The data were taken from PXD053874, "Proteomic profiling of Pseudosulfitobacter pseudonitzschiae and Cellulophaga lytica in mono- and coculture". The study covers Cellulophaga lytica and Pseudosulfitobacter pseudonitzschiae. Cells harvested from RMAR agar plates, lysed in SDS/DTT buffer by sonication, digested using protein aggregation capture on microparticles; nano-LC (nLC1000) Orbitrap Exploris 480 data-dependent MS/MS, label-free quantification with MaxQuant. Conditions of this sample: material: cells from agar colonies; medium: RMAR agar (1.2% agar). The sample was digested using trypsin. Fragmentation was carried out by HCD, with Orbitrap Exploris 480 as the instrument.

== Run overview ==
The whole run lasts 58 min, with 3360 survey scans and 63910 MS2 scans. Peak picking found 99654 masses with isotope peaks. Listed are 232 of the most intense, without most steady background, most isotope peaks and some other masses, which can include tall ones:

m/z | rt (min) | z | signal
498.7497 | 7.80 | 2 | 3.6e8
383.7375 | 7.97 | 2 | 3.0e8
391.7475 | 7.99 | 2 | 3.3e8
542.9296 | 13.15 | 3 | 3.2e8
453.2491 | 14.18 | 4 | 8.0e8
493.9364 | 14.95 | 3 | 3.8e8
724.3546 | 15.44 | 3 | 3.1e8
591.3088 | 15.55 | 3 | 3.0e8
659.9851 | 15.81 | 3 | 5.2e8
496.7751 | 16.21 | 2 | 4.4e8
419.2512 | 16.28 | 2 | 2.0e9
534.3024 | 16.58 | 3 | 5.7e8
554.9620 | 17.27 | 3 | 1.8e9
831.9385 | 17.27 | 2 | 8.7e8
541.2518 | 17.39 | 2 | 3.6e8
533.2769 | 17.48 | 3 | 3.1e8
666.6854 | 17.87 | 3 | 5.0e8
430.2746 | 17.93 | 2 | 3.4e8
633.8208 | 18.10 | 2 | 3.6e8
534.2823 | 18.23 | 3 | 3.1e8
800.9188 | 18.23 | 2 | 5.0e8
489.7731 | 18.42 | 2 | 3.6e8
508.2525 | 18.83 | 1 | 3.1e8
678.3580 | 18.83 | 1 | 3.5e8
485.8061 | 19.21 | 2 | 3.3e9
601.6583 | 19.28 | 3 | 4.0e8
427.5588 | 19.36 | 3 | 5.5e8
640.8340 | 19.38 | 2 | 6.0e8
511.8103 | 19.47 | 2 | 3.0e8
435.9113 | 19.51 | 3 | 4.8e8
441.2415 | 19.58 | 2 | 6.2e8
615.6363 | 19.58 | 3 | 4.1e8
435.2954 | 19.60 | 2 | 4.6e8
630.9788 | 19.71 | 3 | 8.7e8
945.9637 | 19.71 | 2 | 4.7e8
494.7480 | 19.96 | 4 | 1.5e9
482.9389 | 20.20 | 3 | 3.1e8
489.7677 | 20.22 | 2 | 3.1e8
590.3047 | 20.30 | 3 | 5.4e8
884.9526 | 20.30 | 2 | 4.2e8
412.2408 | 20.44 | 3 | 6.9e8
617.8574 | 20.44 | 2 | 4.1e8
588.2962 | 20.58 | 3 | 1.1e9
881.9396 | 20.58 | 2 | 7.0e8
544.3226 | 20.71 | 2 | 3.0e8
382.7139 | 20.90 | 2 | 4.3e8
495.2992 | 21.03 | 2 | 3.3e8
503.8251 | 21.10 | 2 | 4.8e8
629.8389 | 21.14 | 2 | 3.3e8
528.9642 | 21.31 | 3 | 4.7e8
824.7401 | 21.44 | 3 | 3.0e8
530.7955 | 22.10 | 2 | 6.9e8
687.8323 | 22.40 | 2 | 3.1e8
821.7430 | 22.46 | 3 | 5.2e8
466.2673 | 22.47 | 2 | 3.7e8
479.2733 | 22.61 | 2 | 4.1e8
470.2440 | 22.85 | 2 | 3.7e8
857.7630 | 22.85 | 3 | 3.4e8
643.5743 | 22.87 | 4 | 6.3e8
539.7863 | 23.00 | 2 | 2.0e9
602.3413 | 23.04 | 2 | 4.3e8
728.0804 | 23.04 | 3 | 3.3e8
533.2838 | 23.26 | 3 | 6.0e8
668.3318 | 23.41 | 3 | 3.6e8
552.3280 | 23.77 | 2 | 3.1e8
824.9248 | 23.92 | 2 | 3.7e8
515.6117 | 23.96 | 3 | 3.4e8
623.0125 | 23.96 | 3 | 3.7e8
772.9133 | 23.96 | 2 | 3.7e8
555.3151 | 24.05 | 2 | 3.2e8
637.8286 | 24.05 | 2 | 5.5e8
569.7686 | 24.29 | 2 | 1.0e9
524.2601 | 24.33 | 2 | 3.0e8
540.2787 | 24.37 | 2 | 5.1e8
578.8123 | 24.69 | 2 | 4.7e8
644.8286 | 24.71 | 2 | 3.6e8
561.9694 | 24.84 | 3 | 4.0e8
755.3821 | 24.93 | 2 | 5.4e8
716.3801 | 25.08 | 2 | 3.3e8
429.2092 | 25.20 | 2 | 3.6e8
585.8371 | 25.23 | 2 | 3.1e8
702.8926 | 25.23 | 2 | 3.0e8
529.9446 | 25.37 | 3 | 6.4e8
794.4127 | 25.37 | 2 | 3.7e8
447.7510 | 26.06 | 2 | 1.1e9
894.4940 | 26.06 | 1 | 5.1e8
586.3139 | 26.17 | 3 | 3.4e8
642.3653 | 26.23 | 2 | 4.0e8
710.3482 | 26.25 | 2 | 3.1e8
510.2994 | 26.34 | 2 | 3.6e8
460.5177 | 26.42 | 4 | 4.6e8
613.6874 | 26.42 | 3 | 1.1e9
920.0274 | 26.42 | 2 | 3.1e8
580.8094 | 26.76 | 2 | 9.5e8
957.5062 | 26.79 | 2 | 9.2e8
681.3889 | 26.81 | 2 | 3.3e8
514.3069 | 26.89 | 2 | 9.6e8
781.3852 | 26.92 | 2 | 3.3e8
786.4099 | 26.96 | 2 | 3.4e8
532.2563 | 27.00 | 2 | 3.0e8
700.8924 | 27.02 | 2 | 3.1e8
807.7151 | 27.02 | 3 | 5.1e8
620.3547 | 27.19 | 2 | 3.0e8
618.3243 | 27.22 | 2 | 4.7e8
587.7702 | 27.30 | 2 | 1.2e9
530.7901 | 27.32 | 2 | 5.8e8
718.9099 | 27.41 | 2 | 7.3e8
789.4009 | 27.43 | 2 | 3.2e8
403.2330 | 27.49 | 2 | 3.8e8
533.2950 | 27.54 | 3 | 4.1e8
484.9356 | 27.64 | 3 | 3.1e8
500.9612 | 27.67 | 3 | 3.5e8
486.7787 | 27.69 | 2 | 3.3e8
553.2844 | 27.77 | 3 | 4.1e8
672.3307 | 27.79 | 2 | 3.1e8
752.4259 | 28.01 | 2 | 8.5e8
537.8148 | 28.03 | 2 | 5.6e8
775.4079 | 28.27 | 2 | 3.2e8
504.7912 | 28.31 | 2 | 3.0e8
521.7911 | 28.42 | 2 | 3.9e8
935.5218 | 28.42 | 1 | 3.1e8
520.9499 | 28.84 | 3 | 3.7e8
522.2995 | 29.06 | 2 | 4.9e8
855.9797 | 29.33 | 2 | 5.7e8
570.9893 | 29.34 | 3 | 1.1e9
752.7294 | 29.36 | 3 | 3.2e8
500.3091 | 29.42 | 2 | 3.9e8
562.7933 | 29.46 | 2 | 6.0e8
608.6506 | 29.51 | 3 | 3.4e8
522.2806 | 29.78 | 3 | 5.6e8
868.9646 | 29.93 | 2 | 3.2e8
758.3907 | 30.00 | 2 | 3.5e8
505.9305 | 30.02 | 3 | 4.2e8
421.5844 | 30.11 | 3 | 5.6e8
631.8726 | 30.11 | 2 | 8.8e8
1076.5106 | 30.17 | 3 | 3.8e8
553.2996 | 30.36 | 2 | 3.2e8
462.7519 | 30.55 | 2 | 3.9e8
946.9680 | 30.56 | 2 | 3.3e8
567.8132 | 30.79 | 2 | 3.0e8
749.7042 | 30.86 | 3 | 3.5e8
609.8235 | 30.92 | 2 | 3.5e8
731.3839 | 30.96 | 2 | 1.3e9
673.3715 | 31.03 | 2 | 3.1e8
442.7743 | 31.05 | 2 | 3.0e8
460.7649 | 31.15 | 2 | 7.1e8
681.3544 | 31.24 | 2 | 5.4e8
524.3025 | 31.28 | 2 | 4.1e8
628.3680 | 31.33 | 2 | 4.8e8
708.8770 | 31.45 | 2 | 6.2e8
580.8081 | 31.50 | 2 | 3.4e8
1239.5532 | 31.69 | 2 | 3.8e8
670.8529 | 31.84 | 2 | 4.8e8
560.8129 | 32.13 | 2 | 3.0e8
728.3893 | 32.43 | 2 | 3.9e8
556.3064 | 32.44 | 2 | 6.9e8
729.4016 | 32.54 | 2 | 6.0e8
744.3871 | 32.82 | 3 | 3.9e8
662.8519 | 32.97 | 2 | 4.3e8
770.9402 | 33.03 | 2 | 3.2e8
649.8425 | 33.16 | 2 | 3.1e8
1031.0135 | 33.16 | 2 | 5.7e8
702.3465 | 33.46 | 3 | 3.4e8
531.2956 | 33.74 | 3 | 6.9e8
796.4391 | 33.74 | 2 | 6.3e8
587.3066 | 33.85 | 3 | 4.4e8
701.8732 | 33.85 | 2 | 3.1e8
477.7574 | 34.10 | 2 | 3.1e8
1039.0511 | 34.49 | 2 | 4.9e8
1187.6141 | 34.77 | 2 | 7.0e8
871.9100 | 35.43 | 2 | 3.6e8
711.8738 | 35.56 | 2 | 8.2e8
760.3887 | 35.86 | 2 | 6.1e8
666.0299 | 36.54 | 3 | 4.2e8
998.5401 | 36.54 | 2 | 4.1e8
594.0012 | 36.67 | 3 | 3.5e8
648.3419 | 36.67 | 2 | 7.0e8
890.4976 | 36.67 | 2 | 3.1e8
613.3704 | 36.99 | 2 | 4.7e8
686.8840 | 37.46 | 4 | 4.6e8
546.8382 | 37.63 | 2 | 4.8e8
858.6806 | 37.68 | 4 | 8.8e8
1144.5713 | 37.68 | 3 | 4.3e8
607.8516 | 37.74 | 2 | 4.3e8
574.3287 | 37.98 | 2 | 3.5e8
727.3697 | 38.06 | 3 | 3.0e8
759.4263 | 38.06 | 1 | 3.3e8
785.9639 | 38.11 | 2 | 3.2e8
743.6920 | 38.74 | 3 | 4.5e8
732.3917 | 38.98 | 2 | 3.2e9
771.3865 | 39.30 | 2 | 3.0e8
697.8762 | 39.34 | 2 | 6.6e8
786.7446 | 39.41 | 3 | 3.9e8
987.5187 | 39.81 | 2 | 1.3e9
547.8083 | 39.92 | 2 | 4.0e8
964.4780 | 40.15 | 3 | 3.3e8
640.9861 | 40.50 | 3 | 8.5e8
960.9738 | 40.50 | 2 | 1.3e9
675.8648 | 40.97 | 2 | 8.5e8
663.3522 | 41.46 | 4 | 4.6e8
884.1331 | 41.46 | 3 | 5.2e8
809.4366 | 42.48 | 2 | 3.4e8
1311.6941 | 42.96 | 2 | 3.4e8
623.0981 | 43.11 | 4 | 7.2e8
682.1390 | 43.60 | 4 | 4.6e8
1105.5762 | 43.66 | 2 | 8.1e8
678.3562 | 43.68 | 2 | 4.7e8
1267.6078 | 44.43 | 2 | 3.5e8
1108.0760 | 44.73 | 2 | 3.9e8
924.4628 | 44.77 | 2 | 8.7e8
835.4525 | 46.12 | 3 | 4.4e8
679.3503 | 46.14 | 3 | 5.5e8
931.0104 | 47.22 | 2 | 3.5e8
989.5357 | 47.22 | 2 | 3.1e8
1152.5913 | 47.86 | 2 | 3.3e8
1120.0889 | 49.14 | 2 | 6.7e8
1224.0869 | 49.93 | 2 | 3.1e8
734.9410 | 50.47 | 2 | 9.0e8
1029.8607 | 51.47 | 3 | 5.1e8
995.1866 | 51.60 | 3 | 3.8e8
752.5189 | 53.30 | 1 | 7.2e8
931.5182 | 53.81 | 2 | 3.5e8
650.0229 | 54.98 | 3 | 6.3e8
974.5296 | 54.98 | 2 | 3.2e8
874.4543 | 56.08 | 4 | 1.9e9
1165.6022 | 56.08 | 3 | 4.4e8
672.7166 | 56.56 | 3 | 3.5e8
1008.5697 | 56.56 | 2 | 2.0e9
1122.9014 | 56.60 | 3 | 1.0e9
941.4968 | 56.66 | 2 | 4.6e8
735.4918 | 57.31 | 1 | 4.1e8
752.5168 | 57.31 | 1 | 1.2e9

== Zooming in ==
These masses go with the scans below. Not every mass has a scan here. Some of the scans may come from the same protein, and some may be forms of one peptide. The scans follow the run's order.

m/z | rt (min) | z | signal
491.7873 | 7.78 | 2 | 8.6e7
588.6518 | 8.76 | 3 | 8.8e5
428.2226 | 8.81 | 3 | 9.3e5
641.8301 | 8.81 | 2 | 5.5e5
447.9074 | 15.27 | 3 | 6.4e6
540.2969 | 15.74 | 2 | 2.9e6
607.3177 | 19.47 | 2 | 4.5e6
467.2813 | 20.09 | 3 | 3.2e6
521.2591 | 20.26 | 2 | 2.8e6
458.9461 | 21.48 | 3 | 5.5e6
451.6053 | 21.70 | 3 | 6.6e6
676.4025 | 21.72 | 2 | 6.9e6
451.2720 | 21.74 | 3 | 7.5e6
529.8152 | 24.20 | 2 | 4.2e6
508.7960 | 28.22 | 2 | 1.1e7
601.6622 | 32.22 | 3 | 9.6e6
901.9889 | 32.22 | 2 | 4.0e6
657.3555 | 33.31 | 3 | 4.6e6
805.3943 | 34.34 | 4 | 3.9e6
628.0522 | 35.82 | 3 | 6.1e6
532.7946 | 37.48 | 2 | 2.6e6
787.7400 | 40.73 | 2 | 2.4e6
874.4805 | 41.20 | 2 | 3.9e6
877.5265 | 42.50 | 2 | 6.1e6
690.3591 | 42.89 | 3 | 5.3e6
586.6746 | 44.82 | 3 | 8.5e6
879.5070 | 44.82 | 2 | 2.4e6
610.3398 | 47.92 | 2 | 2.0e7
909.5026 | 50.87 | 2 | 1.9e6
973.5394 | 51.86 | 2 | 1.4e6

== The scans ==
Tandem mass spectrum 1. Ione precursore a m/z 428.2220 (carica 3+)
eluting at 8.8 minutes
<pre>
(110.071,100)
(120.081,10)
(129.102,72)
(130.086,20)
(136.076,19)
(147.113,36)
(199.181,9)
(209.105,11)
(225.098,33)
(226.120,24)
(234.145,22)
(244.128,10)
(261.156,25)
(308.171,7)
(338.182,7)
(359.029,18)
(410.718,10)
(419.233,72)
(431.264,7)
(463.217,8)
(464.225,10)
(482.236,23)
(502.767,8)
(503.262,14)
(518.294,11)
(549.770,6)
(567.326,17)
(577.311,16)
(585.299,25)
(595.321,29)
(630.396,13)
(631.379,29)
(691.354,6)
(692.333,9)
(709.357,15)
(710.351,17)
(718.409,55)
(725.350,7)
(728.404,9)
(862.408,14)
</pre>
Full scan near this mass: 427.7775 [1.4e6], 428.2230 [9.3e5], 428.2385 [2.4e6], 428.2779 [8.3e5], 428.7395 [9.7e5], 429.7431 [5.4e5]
Ions assigned: 110.071 (Imm-H), 129.102 (y1-H2O), 130.086 (y1-NH3), 136.076 (Imm-Y), 147.113 (y1), 234.145 (y2), 308.171 (int. AHV), 463.217 (y4), 549.770 (y9++), 725.350 (y6), 862.408 (y7)
Match: IAHVHYVNDSK, 0.99

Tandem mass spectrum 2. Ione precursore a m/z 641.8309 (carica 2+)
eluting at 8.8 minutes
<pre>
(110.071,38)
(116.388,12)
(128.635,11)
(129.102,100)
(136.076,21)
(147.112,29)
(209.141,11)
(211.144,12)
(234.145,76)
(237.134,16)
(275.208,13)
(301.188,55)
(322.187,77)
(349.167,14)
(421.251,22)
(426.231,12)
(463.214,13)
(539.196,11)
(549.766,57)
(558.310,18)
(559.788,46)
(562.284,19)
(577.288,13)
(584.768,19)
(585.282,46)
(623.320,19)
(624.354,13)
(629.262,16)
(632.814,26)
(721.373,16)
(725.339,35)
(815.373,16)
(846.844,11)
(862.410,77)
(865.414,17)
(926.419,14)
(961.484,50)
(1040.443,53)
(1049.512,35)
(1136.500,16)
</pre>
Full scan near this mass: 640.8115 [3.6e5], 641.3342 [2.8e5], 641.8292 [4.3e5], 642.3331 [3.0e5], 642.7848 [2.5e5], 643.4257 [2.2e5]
The same neutral mass as scan 1, at another charge and at about the same time. Recurring here: scan 1's y1, y2, y4, y6, y7 and y9++.
Ions assigned: 110.071 (Imm-H), 129.102 (y1-H2O), 136.076 (Imm-Y), 147.112 (y1), 234.145 (y2), 237.134 (int. HV), 322.187 (b3), 349.167 (y3), 421.251 (b4), 463.214 (y4), 549.766 (y9++), 558.310 (b5), 562.284 (y5), 585.282 (y10++), 632.814 (prec-H2O++), 721.373 (b6), 725.339 (y6), 862.410 (y7), 961.484 (y8), 1049.512 (b9)
Match: IAHVHYVNDSK, 0.99

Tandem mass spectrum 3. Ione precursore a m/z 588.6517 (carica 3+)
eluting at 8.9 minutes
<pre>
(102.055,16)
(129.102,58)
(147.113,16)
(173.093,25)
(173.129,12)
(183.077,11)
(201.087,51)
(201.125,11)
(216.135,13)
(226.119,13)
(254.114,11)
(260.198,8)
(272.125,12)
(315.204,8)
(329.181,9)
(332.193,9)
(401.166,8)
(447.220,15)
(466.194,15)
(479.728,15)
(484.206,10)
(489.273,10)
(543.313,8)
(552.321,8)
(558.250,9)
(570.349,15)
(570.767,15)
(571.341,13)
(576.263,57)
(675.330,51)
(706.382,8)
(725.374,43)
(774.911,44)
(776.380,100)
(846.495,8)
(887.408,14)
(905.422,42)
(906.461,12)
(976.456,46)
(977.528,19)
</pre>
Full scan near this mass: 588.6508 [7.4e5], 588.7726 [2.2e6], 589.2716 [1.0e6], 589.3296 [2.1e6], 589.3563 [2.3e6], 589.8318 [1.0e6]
Ions assigned: none made
Match: unidentified
A peptide near this m/z would explain some peaks: EAAETVEDNAK/2 at m/z 588.77, with 147.113 (y1), 201.087 (b2), 272.125 (b3), 332.193 (y3), 401.166 (b4), 447.220 (y4), 576.263 (y5), 675.330 (y6), 776.380 (y7), 905.422 (y8), 976.456 (y9)

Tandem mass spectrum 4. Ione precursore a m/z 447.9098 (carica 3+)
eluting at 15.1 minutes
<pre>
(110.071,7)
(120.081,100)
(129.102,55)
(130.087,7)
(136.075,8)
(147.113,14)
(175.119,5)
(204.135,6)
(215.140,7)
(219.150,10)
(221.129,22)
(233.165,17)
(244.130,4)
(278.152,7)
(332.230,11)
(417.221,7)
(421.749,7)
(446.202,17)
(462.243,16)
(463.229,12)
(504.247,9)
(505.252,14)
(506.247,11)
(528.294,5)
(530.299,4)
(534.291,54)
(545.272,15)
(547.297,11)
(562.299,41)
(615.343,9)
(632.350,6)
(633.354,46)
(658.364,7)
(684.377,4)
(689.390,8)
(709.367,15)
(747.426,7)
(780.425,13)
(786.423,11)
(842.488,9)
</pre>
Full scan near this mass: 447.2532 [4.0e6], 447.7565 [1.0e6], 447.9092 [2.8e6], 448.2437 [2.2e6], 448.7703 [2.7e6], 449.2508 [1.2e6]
Ions assigned: 120.081 (Imm-F), 129.102 (y1-H2O), 130.087 (y1-NH3), 136.075 (Imm-Y), 147.113 (y1), 204.135 (y2), 244.130 (int. DK), 332.230 (y3), 446.202 (b4-NH3), 463.229 (b4), 534.291 (y5), 545.272 (b5-NH3), 562.299 (b5), 615.343 (y6-H2O), 633.354 (y6), 709.367 (b6), 780.425 (y7)
Match: KGYNVFVSDKGK, 0.99

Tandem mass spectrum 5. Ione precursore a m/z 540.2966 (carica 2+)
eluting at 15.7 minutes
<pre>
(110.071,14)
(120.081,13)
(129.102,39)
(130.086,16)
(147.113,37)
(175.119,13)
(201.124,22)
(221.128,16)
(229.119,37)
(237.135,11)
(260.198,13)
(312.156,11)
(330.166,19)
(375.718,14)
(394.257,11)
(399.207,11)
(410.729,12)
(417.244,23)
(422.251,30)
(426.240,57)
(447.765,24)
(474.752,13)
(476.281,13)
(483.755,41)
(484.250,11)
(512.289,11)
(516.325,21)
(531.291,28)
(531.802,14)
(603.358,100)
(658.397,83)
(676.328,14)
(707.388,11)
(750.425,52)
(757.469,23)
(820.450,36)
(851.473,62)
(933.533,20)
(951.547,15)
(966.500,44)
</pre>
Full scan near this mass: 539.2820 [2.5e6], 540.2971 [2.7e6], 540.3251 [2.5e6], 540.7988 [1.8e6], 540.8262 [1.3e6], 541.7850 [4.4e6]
Ions assigned: 120.081 (Imm-F), 175.119 (y1), 201.124 (a2), 229.119 (b2), 312.156 (b3-H2O), 330.166 (b3), 375.718 (y6++), 426.240 (y7++), 474.752 (y8-H2O++), 483.755 (y8++), 516.325 (y4), 531.291 (prec-H2O++), 603.358 (y5), 750.425 (y6), 851.473 (y7), 966.500 (y8)
Match: LDTFSVNKR, 0.99

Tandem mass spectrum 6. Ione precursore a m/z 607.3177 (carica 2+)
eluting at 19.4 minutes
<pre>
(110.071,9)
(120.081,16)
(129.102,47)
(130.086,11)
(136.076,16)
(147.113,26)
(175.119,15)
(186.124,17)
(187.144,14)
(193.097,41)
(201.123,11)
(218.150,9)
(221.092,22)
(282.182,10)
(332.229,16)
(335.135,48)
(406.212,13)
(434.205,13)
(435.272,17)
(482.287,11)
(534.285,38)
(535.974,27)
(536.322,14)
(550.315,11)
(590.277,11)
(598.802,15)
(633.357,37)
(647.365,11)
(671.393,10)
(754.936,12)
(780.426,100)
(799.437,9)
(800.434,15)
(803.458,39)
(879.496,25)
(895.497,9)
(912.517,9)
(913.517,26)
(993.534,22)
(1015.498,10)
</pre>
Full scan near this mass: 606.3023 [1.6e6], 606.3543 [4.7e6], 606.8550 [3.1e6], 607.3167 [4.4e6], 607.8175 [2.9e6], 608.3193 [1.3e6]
Relative to scan 4, the neutral mass is about 128.09 Da lighter. The peaks in common include that scan's y1, y3, y5, y6 and y7. Shifted by that mass: that scan's b4 to 335.135 (b3 here), b5 to 434.205 (b4 here).
Ions assigned: 120.081 (Imm-F), 129.102 (y1-H2O), 130.086 (y1-NH3), 136.076 (Imm-Y), 147.113 (y1), 186.124 (y2-H2O), 193.097 (a2), 221.092 (b2), 332.229 (y3), 335.135 (b3), 406.212 (a4), 434.205 (b4), 534.285 (y5), 598.802 (prec-NH3++), 633.357 (y6), 780.426 (y7), 879.496 (y8), 993.534 (y9)
Match: GYNVFVSDKGK, 0.99

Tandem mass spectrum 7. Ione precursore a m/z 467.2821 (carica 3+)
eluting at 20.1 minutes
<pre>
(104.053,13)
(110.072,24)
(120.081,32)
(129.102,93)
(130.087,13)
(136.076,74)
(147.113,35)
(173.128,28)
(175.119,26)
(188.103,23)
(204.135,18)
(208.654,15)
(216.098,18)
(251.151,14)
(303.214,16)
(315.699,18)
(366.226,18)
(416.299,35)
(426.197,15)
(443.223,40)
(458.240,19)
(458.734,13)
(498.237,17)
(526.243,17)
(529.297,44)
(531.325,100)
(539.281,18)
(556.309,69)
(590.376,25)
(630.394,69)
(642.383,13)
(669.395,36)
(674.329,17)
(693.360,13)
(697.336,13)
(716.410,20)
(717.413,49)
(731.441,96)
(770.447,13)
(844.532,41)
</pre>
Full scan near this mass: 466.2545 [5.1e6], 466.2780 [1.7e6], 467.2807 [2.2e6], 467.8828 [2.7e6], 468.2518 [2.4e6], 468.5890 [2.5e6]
Ions assigned: 175.119 (y1), 208.654 (y3++), 303.214 (y2), 315.699 (y5++), 366.226 (y6++), 416.299 (y3), 426.197 (b4-NH3), 443.223 (b4), 531.325 (y4), 539.281 (b5-NH3), 556.309 (b5), 630.394 (y5), 669.395 (b6), 731.441 (y6), 770.447 (b7), 844.532 (y7)
Match: KENAILTVDIKR, 0.99

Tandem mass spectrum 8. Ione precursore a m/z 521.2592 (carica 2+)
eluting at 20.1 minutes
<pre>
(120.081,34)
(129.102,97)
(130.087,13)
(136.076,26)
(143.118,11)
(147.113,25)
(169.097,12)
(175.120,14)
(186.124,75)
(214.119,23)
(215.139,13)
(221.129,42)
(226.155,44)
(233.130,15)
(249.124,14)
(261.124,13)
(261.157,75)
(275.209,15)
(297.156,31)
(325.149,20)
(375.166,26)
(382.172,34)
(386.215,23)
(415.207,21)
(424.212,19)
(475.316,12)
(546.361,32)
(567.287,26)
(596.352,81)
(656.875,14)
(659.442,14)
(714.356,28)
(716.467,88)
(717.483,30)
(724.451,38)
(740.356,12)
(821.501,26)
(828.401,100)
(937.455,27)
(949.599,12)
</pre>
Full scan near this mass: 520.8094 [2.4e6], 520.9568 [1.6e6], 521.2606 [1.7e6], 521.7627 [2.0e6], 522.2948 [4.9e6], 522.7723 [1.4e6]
Ions assigned: 120.081 (Imm-F), 136.076 (Imm-Y), 175.120 (y1), 186.124 (a2), 214.119 (b2), 386.215 (y3-H2O), 567.287 (y4), 714.356 (y5), 828.401 (y6)
Match: NVNFYQTR, 0.99

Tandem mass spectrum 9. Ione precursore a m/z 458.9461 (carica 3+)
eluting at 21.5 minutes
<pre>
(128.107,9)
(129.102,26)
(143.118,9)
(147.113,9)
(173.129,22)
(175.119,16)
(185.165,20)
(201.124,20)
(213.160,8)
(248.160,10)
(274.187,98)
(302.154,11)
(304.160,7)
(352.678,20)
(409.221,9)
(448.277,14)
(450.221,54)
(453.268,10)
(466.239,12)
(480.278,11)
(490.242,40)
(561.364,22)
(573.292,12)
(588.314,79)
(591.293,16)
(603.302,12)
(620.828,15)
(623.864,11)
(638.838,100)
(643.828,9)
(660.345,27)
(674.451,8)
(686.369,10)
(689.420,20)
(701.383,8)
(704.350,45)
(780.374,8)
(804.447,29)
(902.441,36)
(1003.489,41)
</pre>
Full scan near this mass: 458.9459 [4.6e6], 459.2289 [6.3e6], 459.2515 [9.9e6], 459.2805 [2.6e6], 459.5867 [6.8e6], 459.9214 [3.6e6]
Ions assigned: 129.102 (y1-H2O), 147.113 (y1), 248.160 (y2), 448.277 (y4), 453.268 (prec-NH3+++), 561.364 (y5), 573.292 (b5), 623.864 (y11++), 674.451 (y6), 701.383 (b6)
Match: KSEIDKIITVTK, 0.90

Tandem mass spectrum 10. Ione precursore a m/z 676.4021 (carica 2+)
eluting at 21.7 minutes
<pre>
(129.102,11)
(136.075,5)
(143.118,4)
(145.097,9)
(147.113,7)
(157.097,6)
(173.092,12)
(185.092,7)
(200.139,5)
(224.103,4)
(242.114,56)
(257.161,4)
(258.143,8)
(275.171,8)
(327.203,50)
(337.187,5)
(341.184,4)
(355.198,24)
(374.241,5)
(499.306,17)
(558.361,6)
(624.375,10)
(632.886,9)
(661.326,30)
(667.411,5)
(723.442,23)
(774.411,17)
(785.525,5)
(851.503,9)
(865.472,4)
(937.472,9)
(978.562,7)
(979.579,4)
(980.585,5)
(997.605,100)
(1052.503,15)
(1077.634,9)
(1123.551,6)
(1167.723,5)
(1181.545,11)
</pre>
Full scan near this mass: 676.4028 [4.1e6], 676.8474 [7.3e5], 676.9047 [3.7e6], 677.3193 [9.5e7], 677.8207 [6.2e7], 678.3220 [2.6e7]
Ions assigned: 129.102 (y1-H2O), 147.113 (y1), 157.097 (a2), 185.092 (b2), 224.103 (b3-H2O), 242.114 (b3), 257.161 (y2-H2O), 258.143 (y2-NH3), 275.171 (y2), 327.203 (a4), 337.187 (b4-H2O), 341.184 (int. PDK), 355.198 (b4), 374.241 (y3), 499.306 (y9++), 558.361 (y5), 624.375 (y12-NH3++), 632.886 (y12++), 785.525 (y7), 865.472 (b9), 978.562 (b10), 980.585 (y9-NH3), 997.605 (y9), 1077.634 (b11)
Match: SPGIPDKVALVQK, 0.99
Probable co-eluting peptide: TAEDYLGQDVSR/2 at m/z 677.32, with 173.092 (b2), 661.326 (y6), 774.411 (y7), 937.472 (y8), 1052.503 (y9), 1181.545 (y10)

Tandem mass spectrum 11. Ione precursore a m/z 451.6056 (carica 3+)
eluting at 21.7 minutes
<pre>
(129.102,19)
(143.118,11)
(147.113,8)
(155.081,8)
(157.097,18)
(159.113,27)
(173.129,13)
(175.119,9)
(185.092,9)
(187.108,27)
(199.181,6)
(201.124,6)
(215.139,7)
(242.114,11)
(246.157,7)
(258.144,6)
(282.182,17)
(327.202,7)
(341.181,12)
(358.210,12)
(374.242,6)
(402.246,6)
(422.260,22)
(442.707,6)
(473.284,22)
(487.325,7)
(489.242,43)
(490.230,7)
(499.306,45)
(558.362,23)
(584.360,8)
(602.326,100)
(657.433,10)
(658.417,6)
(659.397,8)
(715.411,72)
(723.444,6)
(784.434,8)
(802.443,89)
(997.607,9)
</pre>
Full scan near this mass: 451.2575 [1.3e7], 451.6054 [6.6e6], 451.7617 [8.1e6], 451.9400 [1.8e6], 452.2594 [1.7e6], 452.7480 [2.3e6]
Ions assigned: 129.102 (y1-H2O), 147.113 (y1), 157.097 (a2), 185.092 (b2), 242.114 (b3), 258.144 (y2-NH3), 341.181 (int. PDK), 374.242 (y3), 422.260 (y12+++), 487.325 (y4), 499.306 (y9++), 558.362 (y5), 584.360 (y11++), 657.433 (y6), 997.607 (y9)
Match: SPGIPDKVALVQK with an M+1 precursor, 0.99

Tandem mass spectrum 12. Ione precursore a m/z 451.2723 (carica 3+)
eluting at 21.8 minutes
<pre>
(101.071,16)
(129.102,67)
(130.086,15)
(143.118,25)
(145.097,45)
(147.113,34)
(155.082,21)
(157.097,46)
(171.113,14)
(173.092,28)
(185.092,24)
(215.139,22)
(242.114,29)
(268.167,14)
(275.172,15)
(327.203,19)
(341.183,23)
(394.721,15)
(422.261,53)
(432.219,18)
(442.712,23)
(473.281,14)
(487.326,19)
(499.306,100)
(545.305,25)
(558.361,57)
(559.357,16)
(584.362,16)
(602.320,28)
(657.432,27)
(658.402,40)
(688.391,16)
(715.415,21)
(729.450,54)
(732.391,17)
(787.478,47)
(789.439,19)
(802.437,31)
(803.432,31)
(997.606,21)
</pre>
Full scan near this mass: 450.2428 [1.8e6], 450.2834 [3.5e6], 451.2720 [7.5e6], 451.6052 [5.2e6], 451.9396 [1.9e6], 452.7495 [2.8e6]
The same neutral mass as scan 10, at another charge and at about the same time. The peaks in common include scan 10's b2, b3, y1, y2, y5, y9 and y9++.
Ions assigned: 101.071 (Imm-Q), 129.102 (y1-H2O), 130.086 (y1-NH3), 147.113 (y1), 157.097 (a2), 185.092 (b2), 242.114 (b3), 268.167 (int. PGI), 275.172 (y2), 341.183 (int. PDK), 422.261 (y12+++), 487.326 (y4), 499.306 (y9++), 558.361 (y5), 584.362 (y11++), 657.432 (y6), 997.606 (y9)
Match: SPGIPDKVALVQK, 0.99

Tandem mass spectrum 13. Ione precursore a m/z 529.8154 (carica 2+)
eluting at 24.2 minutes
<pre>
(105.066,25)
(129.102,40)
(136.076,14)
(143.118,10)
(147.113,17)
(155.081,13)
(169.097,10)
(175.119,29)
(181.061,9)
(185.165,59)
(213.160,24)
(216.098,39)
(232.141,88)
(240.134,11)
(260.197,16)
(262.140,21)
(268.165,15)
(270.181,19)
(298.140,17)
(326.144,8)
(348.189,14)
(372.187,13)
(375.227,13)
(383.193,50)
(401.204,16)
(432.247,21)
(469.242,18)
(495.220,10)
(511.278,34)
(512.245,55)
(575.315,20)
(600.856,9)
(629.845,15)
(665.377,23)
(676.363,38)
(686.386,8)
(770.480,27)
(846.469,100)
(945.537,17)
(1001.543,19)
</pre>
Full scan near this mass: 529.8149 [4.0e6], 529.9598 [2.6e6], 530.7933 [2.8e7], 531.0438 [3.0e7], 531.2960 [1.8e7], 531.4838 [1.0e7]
Ions assigned: 129.102 (y1-H2O), 147.113 (y1), 185.165 (a2), 213.160 (b2), 216.098 (int. TGG), 270.181 (b3), 348.189 (y4), 575.315 (y7), 676.363 (y8), 846.469 (y10), 945.537 (y11)
Match: IVGLTGGIGSGK, 0.99

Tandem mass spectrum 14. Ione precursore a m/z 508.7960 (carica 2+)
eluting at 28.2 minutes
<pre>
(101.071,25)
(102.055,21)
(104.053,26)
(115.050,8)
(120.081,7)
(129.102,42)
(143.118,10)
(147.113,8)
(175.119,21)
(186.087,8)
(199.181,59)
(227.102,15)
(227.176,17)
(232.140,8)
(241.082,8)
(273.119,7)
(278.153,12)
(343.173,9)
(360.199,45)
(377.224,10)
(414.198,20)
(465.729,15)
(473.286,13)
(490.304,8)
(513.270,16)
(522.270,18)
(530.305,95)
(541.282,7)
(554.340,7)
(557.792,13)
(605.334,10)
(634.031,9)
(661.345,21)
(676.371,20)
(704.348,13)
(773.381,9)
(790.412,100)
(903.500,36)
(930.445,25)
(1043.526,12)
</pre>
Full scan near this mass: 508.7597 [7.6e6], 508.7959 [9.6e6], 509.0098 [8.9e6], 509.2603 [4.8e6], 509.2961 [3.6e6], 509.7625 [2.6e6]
Ions assigned: 104.053 (Imm-M), 129.102 (y1-H2O), 147.113 (y1), 186.087 (int. NA), 199.181 (a2), 227.176 (b2), 278.153 (y2), 360.199 (y3-NH3), 377.224 (y3), 414.198 (int. LNAD), 473.286 (y4-NH3), 490.304 (y4), 605.334 (y5), 676.371 (y6), 773.381 (y7-NH3), 790.412 (y7), 903.500 (y8)
Match: ILNADLVMK, 0.99
Probable co-eluting peptide: KHFQYPEIAQEMGIQGR/4 at m/z 508.76, with 175.119 (y1), 232.140 (y2), 530.305 (y5), 661.345 (y6), 704.348 (b5), 930.445 (b7)

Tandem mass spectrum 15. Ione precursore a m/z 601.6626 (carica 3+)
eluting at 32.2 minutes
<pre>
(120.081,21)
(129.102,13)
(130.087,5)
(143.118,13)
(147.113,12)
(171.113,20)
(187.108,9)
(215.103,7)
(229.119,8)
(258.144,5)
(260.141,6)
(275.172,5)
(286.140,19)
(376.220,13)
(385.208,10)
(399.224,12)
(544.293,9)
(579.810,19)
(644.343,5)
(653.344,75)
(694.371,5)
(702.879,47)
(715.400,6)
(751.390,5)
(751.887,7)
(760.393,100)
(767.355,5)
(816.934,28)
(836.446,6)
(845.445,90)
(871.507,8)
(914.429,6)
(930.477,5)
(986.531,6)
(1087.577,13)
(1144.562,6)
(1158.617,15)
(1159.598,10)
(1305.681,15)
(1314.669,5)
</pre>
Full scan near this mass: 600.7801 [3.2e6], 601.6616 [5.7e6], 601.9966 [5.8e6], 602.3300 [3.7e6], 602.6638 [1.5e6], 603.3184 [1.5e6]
Ions assigned: 120.081 (Imm-F), 129.102 (y1-H2O), 130.087 (y1-NH3), 143.118 (a2), 147.113 (y1), 171.113 (b2), 187.108 (int. DV-CO), 215.103 (int. DV), 229.119 (int. ID), 258.144 (y2-NH3), 275.172 (y2), 286.140 (int. GID), 376.220 (y3), 385.208 (int. GIDV), 399.224 (b4), 544.293 (y9++), 579.810 (y10++), 644.343 (y11-H2O++), 653.344 (y11++), 694.371 (y12-NH3++), 702.879 (y12++), 715.400 (y6), 751.390 (y13-H2O++), 751.887 (y13-NH3++), 760.393 (y13++), 816.934 (y14++), 836.446 (y15-H2O++), 845.445 (y15++), 871.507 (y7), 986.531 (y8), 1087.577 (y9), 1158.617 (y10), 1305.681 (y11)
Match: LGIDVFATDRPLETQK, 0.99

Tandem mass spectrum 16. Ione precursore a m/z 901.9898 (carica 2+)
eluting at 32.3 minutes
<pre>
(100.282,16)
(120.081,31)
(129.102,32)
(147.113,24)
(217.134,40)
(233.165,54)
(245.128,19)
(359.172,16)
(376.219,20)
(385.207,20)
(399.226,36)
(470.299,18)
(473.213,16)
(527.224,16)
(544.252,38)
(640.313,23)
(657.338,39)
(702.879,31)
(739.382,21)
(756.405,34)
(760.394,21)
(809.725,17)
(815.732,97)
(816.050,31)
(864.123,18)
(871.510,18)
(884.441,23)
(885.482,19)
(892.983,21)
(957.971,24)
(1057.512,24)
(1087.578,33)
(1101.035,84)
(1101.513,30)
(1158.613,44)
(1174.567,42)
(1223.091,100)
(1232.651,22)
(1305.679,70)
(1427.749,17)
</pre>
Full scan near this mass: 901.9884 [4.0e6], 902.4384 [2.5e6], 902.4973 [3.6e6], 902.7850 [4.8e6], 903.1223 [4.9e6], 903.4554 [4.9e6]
The same neutral mass as scan 15, at another charge and at about the same time. Recurring here: that scan's y1, y3, y7, y9, y10, y11, y12++ and y13++.
Ions assigned: 120.081 (Imm-F), 129.102 (y1-H2O), 147.113 (y1), 376.219 (y3), 385.207 (int. GIDV), 399.226 (b4), 702.879 (y12++), 760.394 (y13++), 871.510 (y7), 892.983 (prec-H2O++), 1087.578 (y9), 1158.613 (y10), 1305.679 (y11), 1427.749 (b13)
Match: LGIDVFATDRPLETQK, 0.99

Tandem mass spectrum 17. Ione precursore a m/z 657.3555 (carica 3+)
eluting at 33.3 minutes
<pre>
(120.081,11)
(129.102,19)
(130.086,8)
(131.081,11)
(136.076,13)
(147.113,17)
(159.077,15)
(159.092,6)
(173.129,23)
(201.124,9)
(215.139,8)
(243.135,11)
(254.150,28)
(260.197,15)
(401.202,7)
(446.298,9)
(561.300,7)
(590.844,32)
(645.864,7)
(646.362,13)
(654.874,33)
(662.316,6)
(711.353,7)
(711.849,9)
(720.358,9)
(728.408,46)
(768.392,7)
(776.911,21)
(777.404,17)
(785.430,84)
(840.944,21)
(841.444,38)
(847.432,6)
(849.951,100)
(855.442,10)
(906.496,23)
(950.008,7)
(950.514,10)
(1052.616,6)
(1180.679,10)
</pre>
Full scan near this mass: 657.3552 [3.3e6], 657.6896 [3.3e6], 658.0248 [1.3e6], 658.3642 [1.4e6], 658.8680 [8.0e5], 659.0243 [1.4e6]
Ions assigned: 120.081 (Imm-F), 129.102 (y1-H2O), 130.086 (y1-NH3), 131.081 (a2), 147.113 (y1), 159.077 (b2), 173.129 (int. SI-CO), 201.124 (int. SI), 215.139 (y4-NH3++), 243.135 (int. IE), 254.150 (b3-H2O), 260.197 (y2), 401.202 (b4), 446.298 (y4), 590.844 (y11++), 645.864 (y12-H2O++), 646.362 (y12-NH3++), 654.874 (y12++), 662.316 (b6), 728.408 (y13++), 776.911 (y14-NH3++), 785.430 (y14++), 840.944 (y15-H2O++), 841.444 (y15-NH3++), 849.951 (y15++), 906.496 (y16++), 950.008 (y17++), 950.514 (y17++ iso1), 1052.616 (y9), 1180.679 (y11)
Match: ASIENFQGAAHRLESVLK, 0.99

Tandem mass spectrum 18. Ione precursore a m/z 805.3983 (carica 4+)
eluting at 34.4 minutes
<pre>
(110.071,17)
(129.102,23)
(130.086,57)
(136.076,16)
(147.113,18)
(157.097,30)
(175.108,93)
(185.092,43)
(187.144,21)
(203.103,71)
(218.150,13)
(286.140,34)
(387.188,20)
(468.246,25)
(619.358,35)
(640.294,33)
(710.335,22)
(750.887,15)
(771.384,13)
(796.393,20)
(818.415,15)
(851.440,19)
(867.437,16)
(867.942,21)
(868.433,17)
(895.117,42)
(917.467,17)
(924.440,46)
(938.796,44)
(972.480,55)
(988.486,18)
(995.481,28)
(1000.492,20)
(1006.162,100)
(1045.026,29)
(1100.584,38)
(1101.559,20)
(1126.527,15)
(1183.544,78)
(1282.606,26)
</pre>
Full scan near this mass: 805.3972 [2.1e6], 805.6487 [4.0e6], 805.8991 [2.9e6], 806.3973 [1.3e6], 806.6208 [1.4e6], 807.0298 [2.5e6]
Ions assigned: 110.071 (Imm-H), 129.102 (y1-H2O), 130.086 (y1-NH3), 136.076 (Imm-Y), 147.113 (y1), 157.097 (int. VG), 175.108 (a2), 185.092 (b2-H2O), 203.103 (b2), 218.150 (y2), 286.140 (b3-H2O), 387.188 (b4-H2O), 468.246 (y4), 640.294 (y6), 710.335 (y14++), 750.887 (b13++), 818.415 (y23+++), 851.440 (y24+++), 895.117 (y25+++), 924.440 (y9), 938.796 (y26+++), 972.480 (y27+++), 988.486 (y19++), 995.481 (y10), 1006.162 (y28+++), 1045.026 (y20++), 1101.559 (y21++), 1126.527 (y11), 1183.544 (y12), 1282.606 (y13)
Match: TTTTMMVNHILKEEGLHVGMAGNIGDSYAK, 0.99

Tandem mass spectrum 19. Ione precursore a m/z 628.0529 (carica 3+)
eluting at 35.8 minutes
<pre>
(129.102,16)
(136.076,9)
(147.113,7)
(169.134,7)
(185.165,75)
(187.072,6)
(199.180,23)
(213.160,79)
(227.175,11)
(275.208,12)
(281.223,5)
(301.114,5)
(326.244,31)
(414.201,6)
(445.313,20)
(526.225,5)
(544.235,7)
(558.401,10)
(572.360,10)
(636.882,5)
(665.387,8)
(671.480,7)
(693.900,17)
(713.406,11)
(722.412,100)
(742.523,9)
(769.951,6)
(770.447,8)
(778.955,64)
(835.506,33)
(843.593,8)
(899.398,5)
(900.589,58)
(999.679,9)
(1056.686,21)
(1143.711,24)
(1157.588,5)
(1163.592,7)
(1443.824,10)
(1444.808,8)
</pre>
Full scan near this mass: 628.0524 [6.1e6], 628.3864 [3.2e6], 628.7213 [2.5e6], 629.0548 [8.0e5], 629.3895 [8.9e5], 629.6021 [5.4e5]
Ions assigned: 129.102 (y1-H2O), 147.113 (y1), 185.165 (a2), 187.072 (int. GE), 199.180 (int. IL-CO), 213.160 (b2), 227.175 (int. IL), 275.208 (y2), 301.114 (int. GGGE), 326.244 (b3), 445.313 (y4), 558.401 (y5), 572.360 (y12++), 636.882 (y13++), 665.387 (y14++), 671.480 (y6), 693.900 (y15++), 713.406 (y16-H2O++), 722.412 (y16++), 742.523 (y7), 769.951 (y17-H2O++), 770.447 (y17-NH3++), 778.955 (y17++), 835.506 (y18++), 900.589 (y9), 1056.686 (y11), 1143.711 (y12), 1443.824 (y16)
Match: LVILGGGESGVGTALLGIKK, 0.99

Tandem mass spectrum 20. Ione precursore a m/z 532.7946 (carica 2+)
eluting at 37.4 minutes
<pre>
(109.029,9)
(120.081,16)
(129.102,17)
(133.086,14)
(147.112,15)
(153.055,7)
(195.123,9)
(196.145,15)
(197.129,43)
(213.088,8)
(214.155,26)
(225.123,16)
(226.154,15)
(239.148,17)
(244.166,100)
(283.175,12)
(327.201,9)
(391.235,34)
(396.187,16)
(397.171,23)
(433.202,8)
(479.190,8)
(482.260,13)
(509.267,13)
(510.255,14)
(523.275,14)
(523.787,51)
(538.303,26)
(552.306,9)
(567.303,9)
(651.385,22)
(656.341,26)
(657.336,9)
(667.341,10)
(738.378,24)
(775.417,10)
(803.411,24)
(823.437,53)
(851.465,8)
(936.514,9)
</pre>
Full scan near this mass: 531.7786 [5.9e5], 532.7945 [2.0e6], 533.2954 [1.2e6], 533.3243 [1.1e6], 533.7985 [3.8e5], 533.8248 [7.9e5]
Ions assigned: 120.081 (Imm-F), 129.102 (y1-H2O), 147.112 (y1), 214.155 (a2), 225.123 (b2-NH3), 226.154 (y2-H2O), 244.166 (y2), 391.235 (y3), 396.187 (b4-H2O), 397.171 (b4-NH3), 509.267 (b5-H2O), 510.255 (b5-NH3), 523.787 (prec-H2O++), 538.303 (y4), 651.385 (y5), 656.341 (b6-H2O), 803.411 (b7-H2O), 823.437 (y7), 936.514 (y8)
Match: QLGDIFFPK, 0.99

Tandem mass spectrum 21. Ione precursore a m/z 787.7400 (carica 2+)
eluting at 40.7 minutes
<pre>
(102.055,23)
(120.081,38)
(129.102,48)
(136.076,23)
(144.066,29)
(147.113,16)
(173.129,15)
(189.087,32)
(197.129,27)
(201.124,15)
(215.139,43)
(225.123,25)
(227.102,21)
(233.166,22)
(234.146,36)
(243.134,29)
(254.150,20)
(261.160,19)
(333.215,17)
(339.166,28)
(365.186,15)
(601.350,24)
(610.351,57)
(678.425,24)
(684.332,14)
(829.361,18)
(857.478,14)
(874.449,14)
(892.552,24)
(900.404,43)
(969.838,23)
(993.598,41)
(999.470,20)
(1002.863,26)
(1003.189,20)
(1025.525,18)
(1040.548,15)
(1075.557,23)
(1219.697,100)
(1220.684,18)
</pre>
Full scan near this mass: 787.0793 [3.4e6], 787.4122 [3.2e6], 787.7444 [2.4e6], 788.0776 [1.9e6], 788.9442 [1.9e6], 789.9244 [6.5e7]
Ions assigned: none made
Match: not identified

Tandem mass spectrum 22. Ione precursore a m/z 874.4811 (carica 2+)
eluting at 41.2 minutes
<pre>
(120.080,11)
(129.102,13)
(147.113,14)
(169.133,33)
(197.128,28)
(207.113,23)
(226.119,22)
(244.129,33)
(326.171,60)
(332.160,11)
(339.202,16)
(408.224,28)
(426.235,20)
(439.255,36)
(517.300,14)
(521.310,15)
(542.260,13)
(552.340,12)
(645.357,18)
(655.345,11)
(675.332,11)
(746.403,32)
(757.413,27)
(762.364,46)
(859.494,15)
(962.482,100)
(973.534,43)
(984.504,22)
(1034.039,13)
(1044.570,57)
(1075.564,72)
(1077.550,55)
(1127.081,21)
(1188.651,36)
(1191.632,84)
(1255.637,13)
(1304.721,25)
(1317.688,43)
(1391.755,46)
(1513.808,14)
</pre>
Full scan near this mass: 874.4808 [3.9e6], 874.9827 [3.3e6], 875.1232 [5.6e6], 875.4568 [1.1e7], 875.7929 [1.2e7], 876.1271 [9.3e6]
Ions assigned: 120.080 (Imm-F), 129.102 (y1-H2O), 147.113 (y1), 226.119 (b3-H2O), 244.129 (b3), 339.202 (b4-H2O), 426.235 (b5-H2O), 517.300 (y4), 645.357 (y5), 746.403 (y6), 859.494 (y7), 973.534 (y8), 1044.570 (y9), 1191.632 (y10), 1304.721 (y11), 1391.755 (y12)
Match: AATISLFANLTQEQLK, 0.90

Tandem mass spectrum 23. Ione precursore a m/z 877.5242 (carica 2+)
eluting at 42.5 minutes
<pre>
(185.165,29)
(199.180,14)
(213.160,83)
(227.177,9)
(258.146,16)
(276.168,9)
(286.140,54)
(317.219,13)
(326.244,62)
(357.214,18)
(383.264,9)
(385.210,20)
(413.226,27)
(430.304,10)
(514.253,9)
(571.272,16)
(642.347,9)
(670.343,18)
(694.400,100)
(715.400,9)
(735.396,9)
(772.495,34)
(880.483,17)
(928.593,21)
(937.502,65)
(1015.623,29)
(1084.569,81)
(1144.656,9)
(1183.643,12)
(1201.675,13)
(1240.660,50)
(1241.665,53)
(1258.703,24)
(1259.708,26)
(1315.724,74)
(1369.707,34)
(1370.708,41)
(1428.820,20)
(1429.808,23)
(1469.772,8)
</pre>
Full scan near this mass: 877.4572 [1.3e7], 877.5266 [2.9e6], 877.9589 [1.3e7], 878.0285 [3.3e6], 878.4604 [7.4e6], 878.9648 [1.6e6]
Relative to scan 19, the neutral mass is about 128.10 Da lighter. The peaks in common include that scan's b2 and b3. Moved by the same mass: scan 19's y5 to 430.304 (y4 here), y9 to 772.495 (y8 here), y11 to 928.593 (y10 here), y12 to 1015.623 (y11 here), y16 to 1315.724 (y15 here).
Ions assigned: 185.165 (a2), 199.180 (int. IL-CO), 213.160 (b2), 227.177 (int. IL), 258.146 (int. VGT), 317.219 (y3), 326.244 (b3), 383.264 (int. VILG), 430.304 (y4), 772.495 (y8), 928.593 (y10), 1015.623 (y11), 1144.656 (y12), 1201.675 (y13), 1241.665 (y14-NH3), 1258.703 (y14), 1259.708 (y14 iso1), 1315.724 (y15), 1428.820 (y16)
Match: LVILGGGESGVGTALLGIK, 0.99

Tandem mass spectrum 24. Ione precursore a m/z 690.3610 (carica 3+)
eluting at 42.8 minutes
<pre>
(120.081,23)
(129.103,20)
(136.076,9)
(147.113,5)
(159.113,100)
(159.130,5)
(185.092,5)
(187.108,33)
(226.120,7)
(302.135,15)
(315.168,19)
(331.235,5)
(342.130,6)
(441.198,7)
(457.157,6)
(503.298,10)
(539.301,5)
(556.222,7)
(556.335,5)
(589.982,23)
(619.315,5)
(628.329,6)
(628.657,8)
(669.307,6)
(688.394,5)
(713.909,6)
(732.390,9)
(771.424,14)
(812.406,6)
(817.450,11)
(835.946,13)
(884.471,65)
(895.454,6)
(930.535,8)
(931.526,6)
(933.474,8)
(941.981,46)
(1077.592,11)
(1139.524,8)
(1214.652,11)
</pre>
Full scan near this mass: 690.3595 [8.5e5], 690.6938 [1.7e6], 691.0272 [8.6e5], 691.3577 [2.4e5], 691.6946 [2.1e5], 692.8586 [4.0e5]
Ions assigned: 120.081 (Imm-F), 129.103 (y1-H2O), 147.113 (y1), 159.113 (a2), 187.108 (b2), 302.135 (b3), 331.235 (y3), 342.130 (int. DPE), 441.198 (int. VDPE), 457.157 (int. DPED), 539.301 (y9++), 589.982 (y15+++), 628.329 (y16+++), 688.394 (y6), 713.909 (y12++), 771.424 (y13++), 812.406 (b14++), 817.450 (y7), 835.946 (y14++), 884.471 (y15++), 930.535 (y8), 933.474 (y16-NH3++), 941.981 (y16++), 1077.592 (y9), 1139.524 (b10), 1214.652 (y10)
Match: SVDPEDVLHFIEKNDALK, 0.99

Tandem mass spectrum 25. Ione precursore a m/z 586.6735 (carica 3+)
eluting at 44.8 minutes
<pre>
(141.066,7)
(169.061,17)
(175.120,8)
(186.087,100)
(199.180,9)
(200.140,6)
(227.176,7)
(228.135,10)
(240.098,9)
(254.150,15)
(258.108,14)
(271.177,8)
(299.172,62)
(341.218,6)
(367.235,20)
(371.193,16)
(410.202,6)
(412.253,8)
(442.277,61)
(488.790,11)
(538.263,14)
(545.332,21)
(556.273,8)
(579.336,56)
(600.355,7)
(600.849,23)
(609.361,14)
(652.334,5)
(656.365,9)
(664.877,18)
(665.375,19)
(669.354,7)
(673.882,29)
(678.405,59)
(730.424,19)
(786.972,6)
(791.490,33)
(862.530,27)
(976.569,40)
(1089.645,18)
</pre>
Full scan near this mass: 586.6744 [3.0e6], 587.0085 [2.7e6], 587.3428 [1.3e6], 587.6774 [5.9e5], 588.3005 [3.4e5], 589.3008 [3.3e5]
Ions assigned: 169.061 (b2-NH3), 175.120 (y1), 186.087 (b2), 199.180 (int. LL-CO), 200.140 (int. NL-CO), 227.176 (int. LL), 228.135 (int. NL), 240.098 (int. EQ-H2O), 258.108 (int. EQ), 271.177 (a3), 299.172 (b3), 341.218 (int. NLL), 371.193 (int. LEQ), 412.253 (b4), 442.277 (y4), 488.790 (y9++), 545.332 (y10++), 579.336 (y5), 600.849 (y11-NH3++), 609.361 (y11++), 652.334 (b6-NH3), 664.877 (y12-H2O++), 665.375 (y12-NH3++), 669.354 (b6), 673.882 (y12++), 678.405 (y6), 730.424 (y13++), 786.972 (y14++), 791.490 (y7), 862.530 (y8), 976.569 (y9), 1089.645 (y10)
Match: ANLLEQLNAIVHPAVR, 0.99

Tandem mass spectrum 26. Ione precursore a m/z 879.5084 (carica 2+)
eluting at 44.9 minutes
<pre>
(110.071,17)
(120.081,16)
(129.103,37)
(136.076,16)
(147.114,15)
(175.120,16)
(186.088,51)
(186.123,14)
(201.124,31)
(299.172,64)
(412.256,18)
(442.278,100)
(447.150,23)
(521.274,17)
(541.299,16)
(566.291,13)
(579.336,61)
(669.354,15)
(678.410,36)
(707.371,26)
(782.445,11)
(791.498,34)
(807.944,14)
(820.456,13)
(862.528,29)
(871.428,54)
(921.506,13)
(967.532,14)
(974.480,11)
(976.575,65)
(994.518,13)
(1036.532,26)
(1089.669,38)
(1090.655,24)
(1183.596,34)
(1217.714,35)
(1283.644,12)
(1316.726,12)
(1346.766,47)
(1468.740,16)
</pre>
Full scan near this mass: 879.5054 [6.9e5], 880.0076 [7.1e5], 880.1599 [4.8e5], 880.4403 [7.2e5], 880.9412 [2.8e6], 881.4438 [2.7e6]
Same neutral mass as scan 25, at another charge and at about the same time. Recurring here: scan 25's y1, y4, y5, y6, y7, y8, y9 and y10.
Ions assigned: 110.071 (Imm-H), 175.120 (y1), 186.088 (b2), 299.172 (b3), 412.256 (b4), 442.278 (y4), 541.299 (b5), 579.336 (y5), 669.354 (b6), 678.410 (y6), 782.445 (b7), 791.498 (y7), 862.528 (y8), 967.532 (b9), 976.575 (y9), 1089.669 (y10), 1217.714 (y11), 1316.726 (b12), 1346.766 (y12)
Match: ANLLEQLNAIVHPAVR, 0.99

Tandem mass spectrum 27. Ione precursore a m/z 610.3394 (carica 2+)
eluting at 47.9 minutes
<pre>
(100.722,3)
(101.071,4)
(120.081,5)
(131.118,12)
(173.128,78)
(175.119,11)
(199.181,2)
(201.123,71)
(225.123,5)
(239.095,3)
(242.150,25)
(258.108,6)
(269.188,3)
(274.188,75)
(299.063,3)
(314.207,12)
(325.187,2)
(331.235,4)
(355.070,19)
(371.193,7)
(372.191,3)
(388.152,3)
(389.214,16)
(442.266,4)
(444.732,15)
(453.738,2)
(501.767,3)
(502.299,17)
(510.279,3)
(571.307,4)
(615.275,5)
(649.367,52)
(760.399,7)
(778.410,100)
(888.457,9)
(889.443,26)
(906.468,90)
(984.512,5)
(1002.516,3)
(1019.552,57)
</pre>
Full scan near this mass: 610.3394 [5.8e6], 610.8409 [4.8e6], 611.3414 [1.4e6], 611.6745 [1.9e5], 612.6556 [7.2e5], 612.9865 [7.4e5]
Ions assigned: 101.071 (Imm-Q), 120.081 (Imm-F), 173.128 (a2), 175.119 (y1), 201.123 (b2), 242.150 (int. LQ), 258.108 (int. QE), 274.188 (y2), 314.207 (b3), 325.187 (y5++), 371.193 (int. LQE), 372.191 (y3-NH3), 389.214 (y3), 442.266 (b4), 444.732 (y7-H2O++), 453.738 (y7++), 501.767 (y8-NH3++), 502.299 (y4), 510.279 (y8++), 571.307 (b5), 649.367 (y5), 760.399 (y6-H2O), 778.410 (y6), 888.457 (y7-H2O), 889.443 (y7-NH3), 906.468 (y7), 1019.552 (y8)
Match: SLLQEFLDVR, 0.99

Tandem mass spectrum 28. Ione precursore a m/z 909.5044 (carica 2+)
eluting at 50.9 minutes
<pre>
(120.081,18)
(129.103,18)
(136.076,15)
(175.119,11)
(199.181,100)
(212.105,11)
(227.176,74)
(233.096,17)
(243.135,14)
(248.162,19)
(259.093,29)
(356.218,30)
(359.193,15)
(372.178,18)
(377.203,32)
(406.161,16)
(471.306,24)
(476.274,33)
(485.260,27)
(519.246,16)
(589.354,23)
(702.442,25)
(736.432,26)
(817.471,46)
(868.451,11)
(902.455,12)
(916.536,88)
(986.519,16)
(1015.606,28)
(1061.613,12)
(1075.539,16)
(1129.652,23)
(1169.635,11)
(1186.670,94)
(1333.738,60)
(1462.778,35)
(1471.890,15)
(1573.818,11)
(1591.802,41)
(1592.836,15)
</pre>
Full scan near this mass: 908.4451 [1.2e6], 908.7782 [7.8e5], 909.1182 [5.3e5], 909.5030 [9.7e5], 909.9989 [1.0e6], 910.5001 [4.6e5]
Ions assigned: 120.081 (Imm-F), 129.103 (y1-H2O), 199.181 (a2), 227.176 (b2), 243.135 (int. IE), 248.162 (y2), 259.093 (int. EE), 356.218 (b3), 359.193 (y3-H2O), 372.178 (int. IEE), 377.203 (y3), 406.161 (int. EEF), 476.274 (y4), 485.260 (b4), 519.246 (int. IEEF), 589.354 (y5), 702.442 (y6), 817.471 (y7), 902.455 (b8), 916.536 (y8), 1015.606 (y9), 1129.652 (y10), 1169.635 (y11-NH3), 1186.670 (y11), 1333.738 (y12), 1462.778 (y13), 1573.818 (y14-H2O)
Match: IIEEFGNVVDLLVETK, 0.99

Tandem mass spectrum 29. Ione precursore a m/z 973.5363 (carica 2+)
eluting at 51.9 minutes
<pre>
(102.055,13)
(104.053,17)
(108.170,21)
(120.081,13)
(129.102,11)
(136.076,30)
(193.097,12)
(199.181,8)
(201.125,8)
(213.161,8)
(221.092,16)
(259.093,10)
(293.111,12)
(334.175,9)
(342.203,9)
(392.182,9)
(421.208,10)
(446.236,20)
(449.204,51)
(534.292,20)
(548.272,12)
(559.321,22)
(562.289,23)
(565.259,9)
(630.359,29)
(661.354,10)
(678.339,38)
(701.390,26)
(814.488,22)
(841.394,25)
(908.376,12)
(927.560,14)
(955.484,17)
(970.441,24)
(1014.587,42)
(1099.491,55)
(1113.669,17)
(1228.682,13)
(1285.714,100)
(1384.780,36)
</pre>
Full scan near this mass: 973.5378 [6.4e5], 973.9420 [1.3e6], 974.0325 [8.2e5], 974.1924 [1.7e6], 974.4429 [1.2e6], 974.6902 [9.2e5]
Ions assigned: 129.102 (y1-H2O), 136.076 (Imm-Y), 193.097 (a2), 201.125 (int. SL), 213.161 (int. LV), 221.092 (b2), 334.175 (b3), 342.203 (int. IDL), 392.182 (int. YID), 421.208 (a4), 446.236 (y4), 449.204 (b4), 534.292 (a5), 559.321 (y5), 562.289 (b5), 630.359 (y6), 661.354 (b6), 701.390 (y7), 814.488 (y8), 927.560 (y9), 1014.587 (y10), 1113.669 (y11), 1228.682 (y12), 1285.714 (y13), 1384.780 (y14)
Match: GYIDLVGDVSLLAALQNGK, 0.99

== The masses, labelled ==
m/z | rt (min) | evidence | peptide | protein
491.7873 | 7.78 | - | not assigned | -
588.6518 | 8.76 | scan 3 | not assigned | -
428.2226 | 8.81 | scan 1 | IAHVHYVNDSK | murD
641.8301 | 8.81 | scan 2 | IAHVHYVNDSK | murD
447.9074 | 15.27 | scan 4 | KGYNVFVSDKGK | murD
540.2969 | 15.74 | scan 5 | LDTFSVNKR | GCN5-related N-acetyltransferase (F0RG74)
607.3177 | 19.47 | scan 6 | GYNVFVSDKGK | murD
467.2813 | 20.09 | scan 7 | KENAILTVDIKR | Glycerophosphoryl diester phosphodiesterase (F0RIF8)
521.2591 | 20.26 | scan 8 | NVNFYQTR | GCN5-related N-acetyltransferase (F0RG74)
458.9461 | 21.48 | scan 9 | KSEIDKIITVTK | GCN5-related N-acetyltransferase (F0RG74)
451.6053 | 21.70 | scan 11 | SPGIPDKVALVQK with an M+1 precursor | murD
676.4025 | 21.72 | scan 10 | SPGIPDKVALVQK | murD
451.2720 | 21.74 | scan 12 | SPGIPDKVALVQK | murD
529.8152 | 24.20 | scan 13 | IVGLTGGIGSGK | coaE
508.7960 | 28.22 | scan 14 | ILNADLVMK | murD
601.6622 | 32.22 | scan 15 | LGIDVFATDRPLETQK | Glycerophosphoryl diester phosphodiesterase (F0RIF8)
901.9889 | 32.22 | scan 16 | LGIDVFATDRPLETQK | Glycerophosphoryl diester phosphodiesterase (F0RIF8)
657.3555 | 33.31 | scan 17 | ASIENFQGAAHRLESVLK | murD
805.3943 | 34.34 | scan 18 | TTTTMMVNHILKEEGLHVGMAGNIGDSYAK | murD
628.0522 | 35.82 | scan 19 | LVILGGGESGVGTALLGIKK | murD
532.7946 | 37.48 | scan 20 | QLGDIFFPK | GCN5-related N-acetyltransferase (F0RG74)
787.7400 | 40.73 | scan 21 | not assigned | -
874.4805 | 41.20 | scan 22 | AATISLFANLTQEQLK | DinB-like domain-containing protein (F0RCR3)
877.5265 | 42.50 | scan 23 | LVILGGGESGVGTALLGIK | murD
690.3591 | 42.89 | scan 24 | SVDPEDVLHFIEKNDALK | Glycerophosphoryl diester phosphodiesterase (F0RIF8)
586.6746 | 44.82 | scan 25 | ANLLEQLNAIVHPAVR | coaE
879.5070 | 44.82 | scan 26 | ANLLEQLNAIVHPAVR | coaE
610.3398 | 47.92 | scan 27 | SLLQEFLDVR | DinB-like domain-containing protein (F0RCR3)
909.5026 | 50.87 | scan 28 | IIEEFGNVVDLLVETK | murD
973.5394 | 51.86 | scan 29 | GYIDLVGDVSLLAALQNGK | DinB-like domain-containing protein (F0RCR3)

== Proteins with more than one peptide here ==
- Scans 1, 2, 4, 6, 10, 11, 12, 14, 17, 18, 19, 23 and 28: 10 peptides of UDP-N-acetylmuramoylalanine--D-glutamate ligase (murD, F0RDT1). These scans cover residues 4-34, 60-81, 114-143, 298-326 and 381-396 of its 444 residues.
- Scans 5, 8, 9 and 20: 4 peptides of GCN5-related N-acetyltransferase (Celly_1212, F0RG74). These scans cover residues 7-18, 125-141 and 145-153 of its 166 residues.
- Scans 7, 15, 16 and 24: 3 peptides of Glycerophosphoryl diester phosphodiesterase (Celly_1462, F0RIF8). These scans cover residues 141-170 and 267-282 of its 288 residues.
- Scans 13, 25 and 26: 2 peptides of Dephospho-CoA kinase (coaE, F0RF85). These scans cover residues 3-14 and 76-91 of its 194 residues.
- Scans 22, 27 and 29: 3 peptides of DinB-like domain-containing protein (Celly_2978, F0RCR3). These scans cover residues 17-35 and 111-136 of its 171 residues.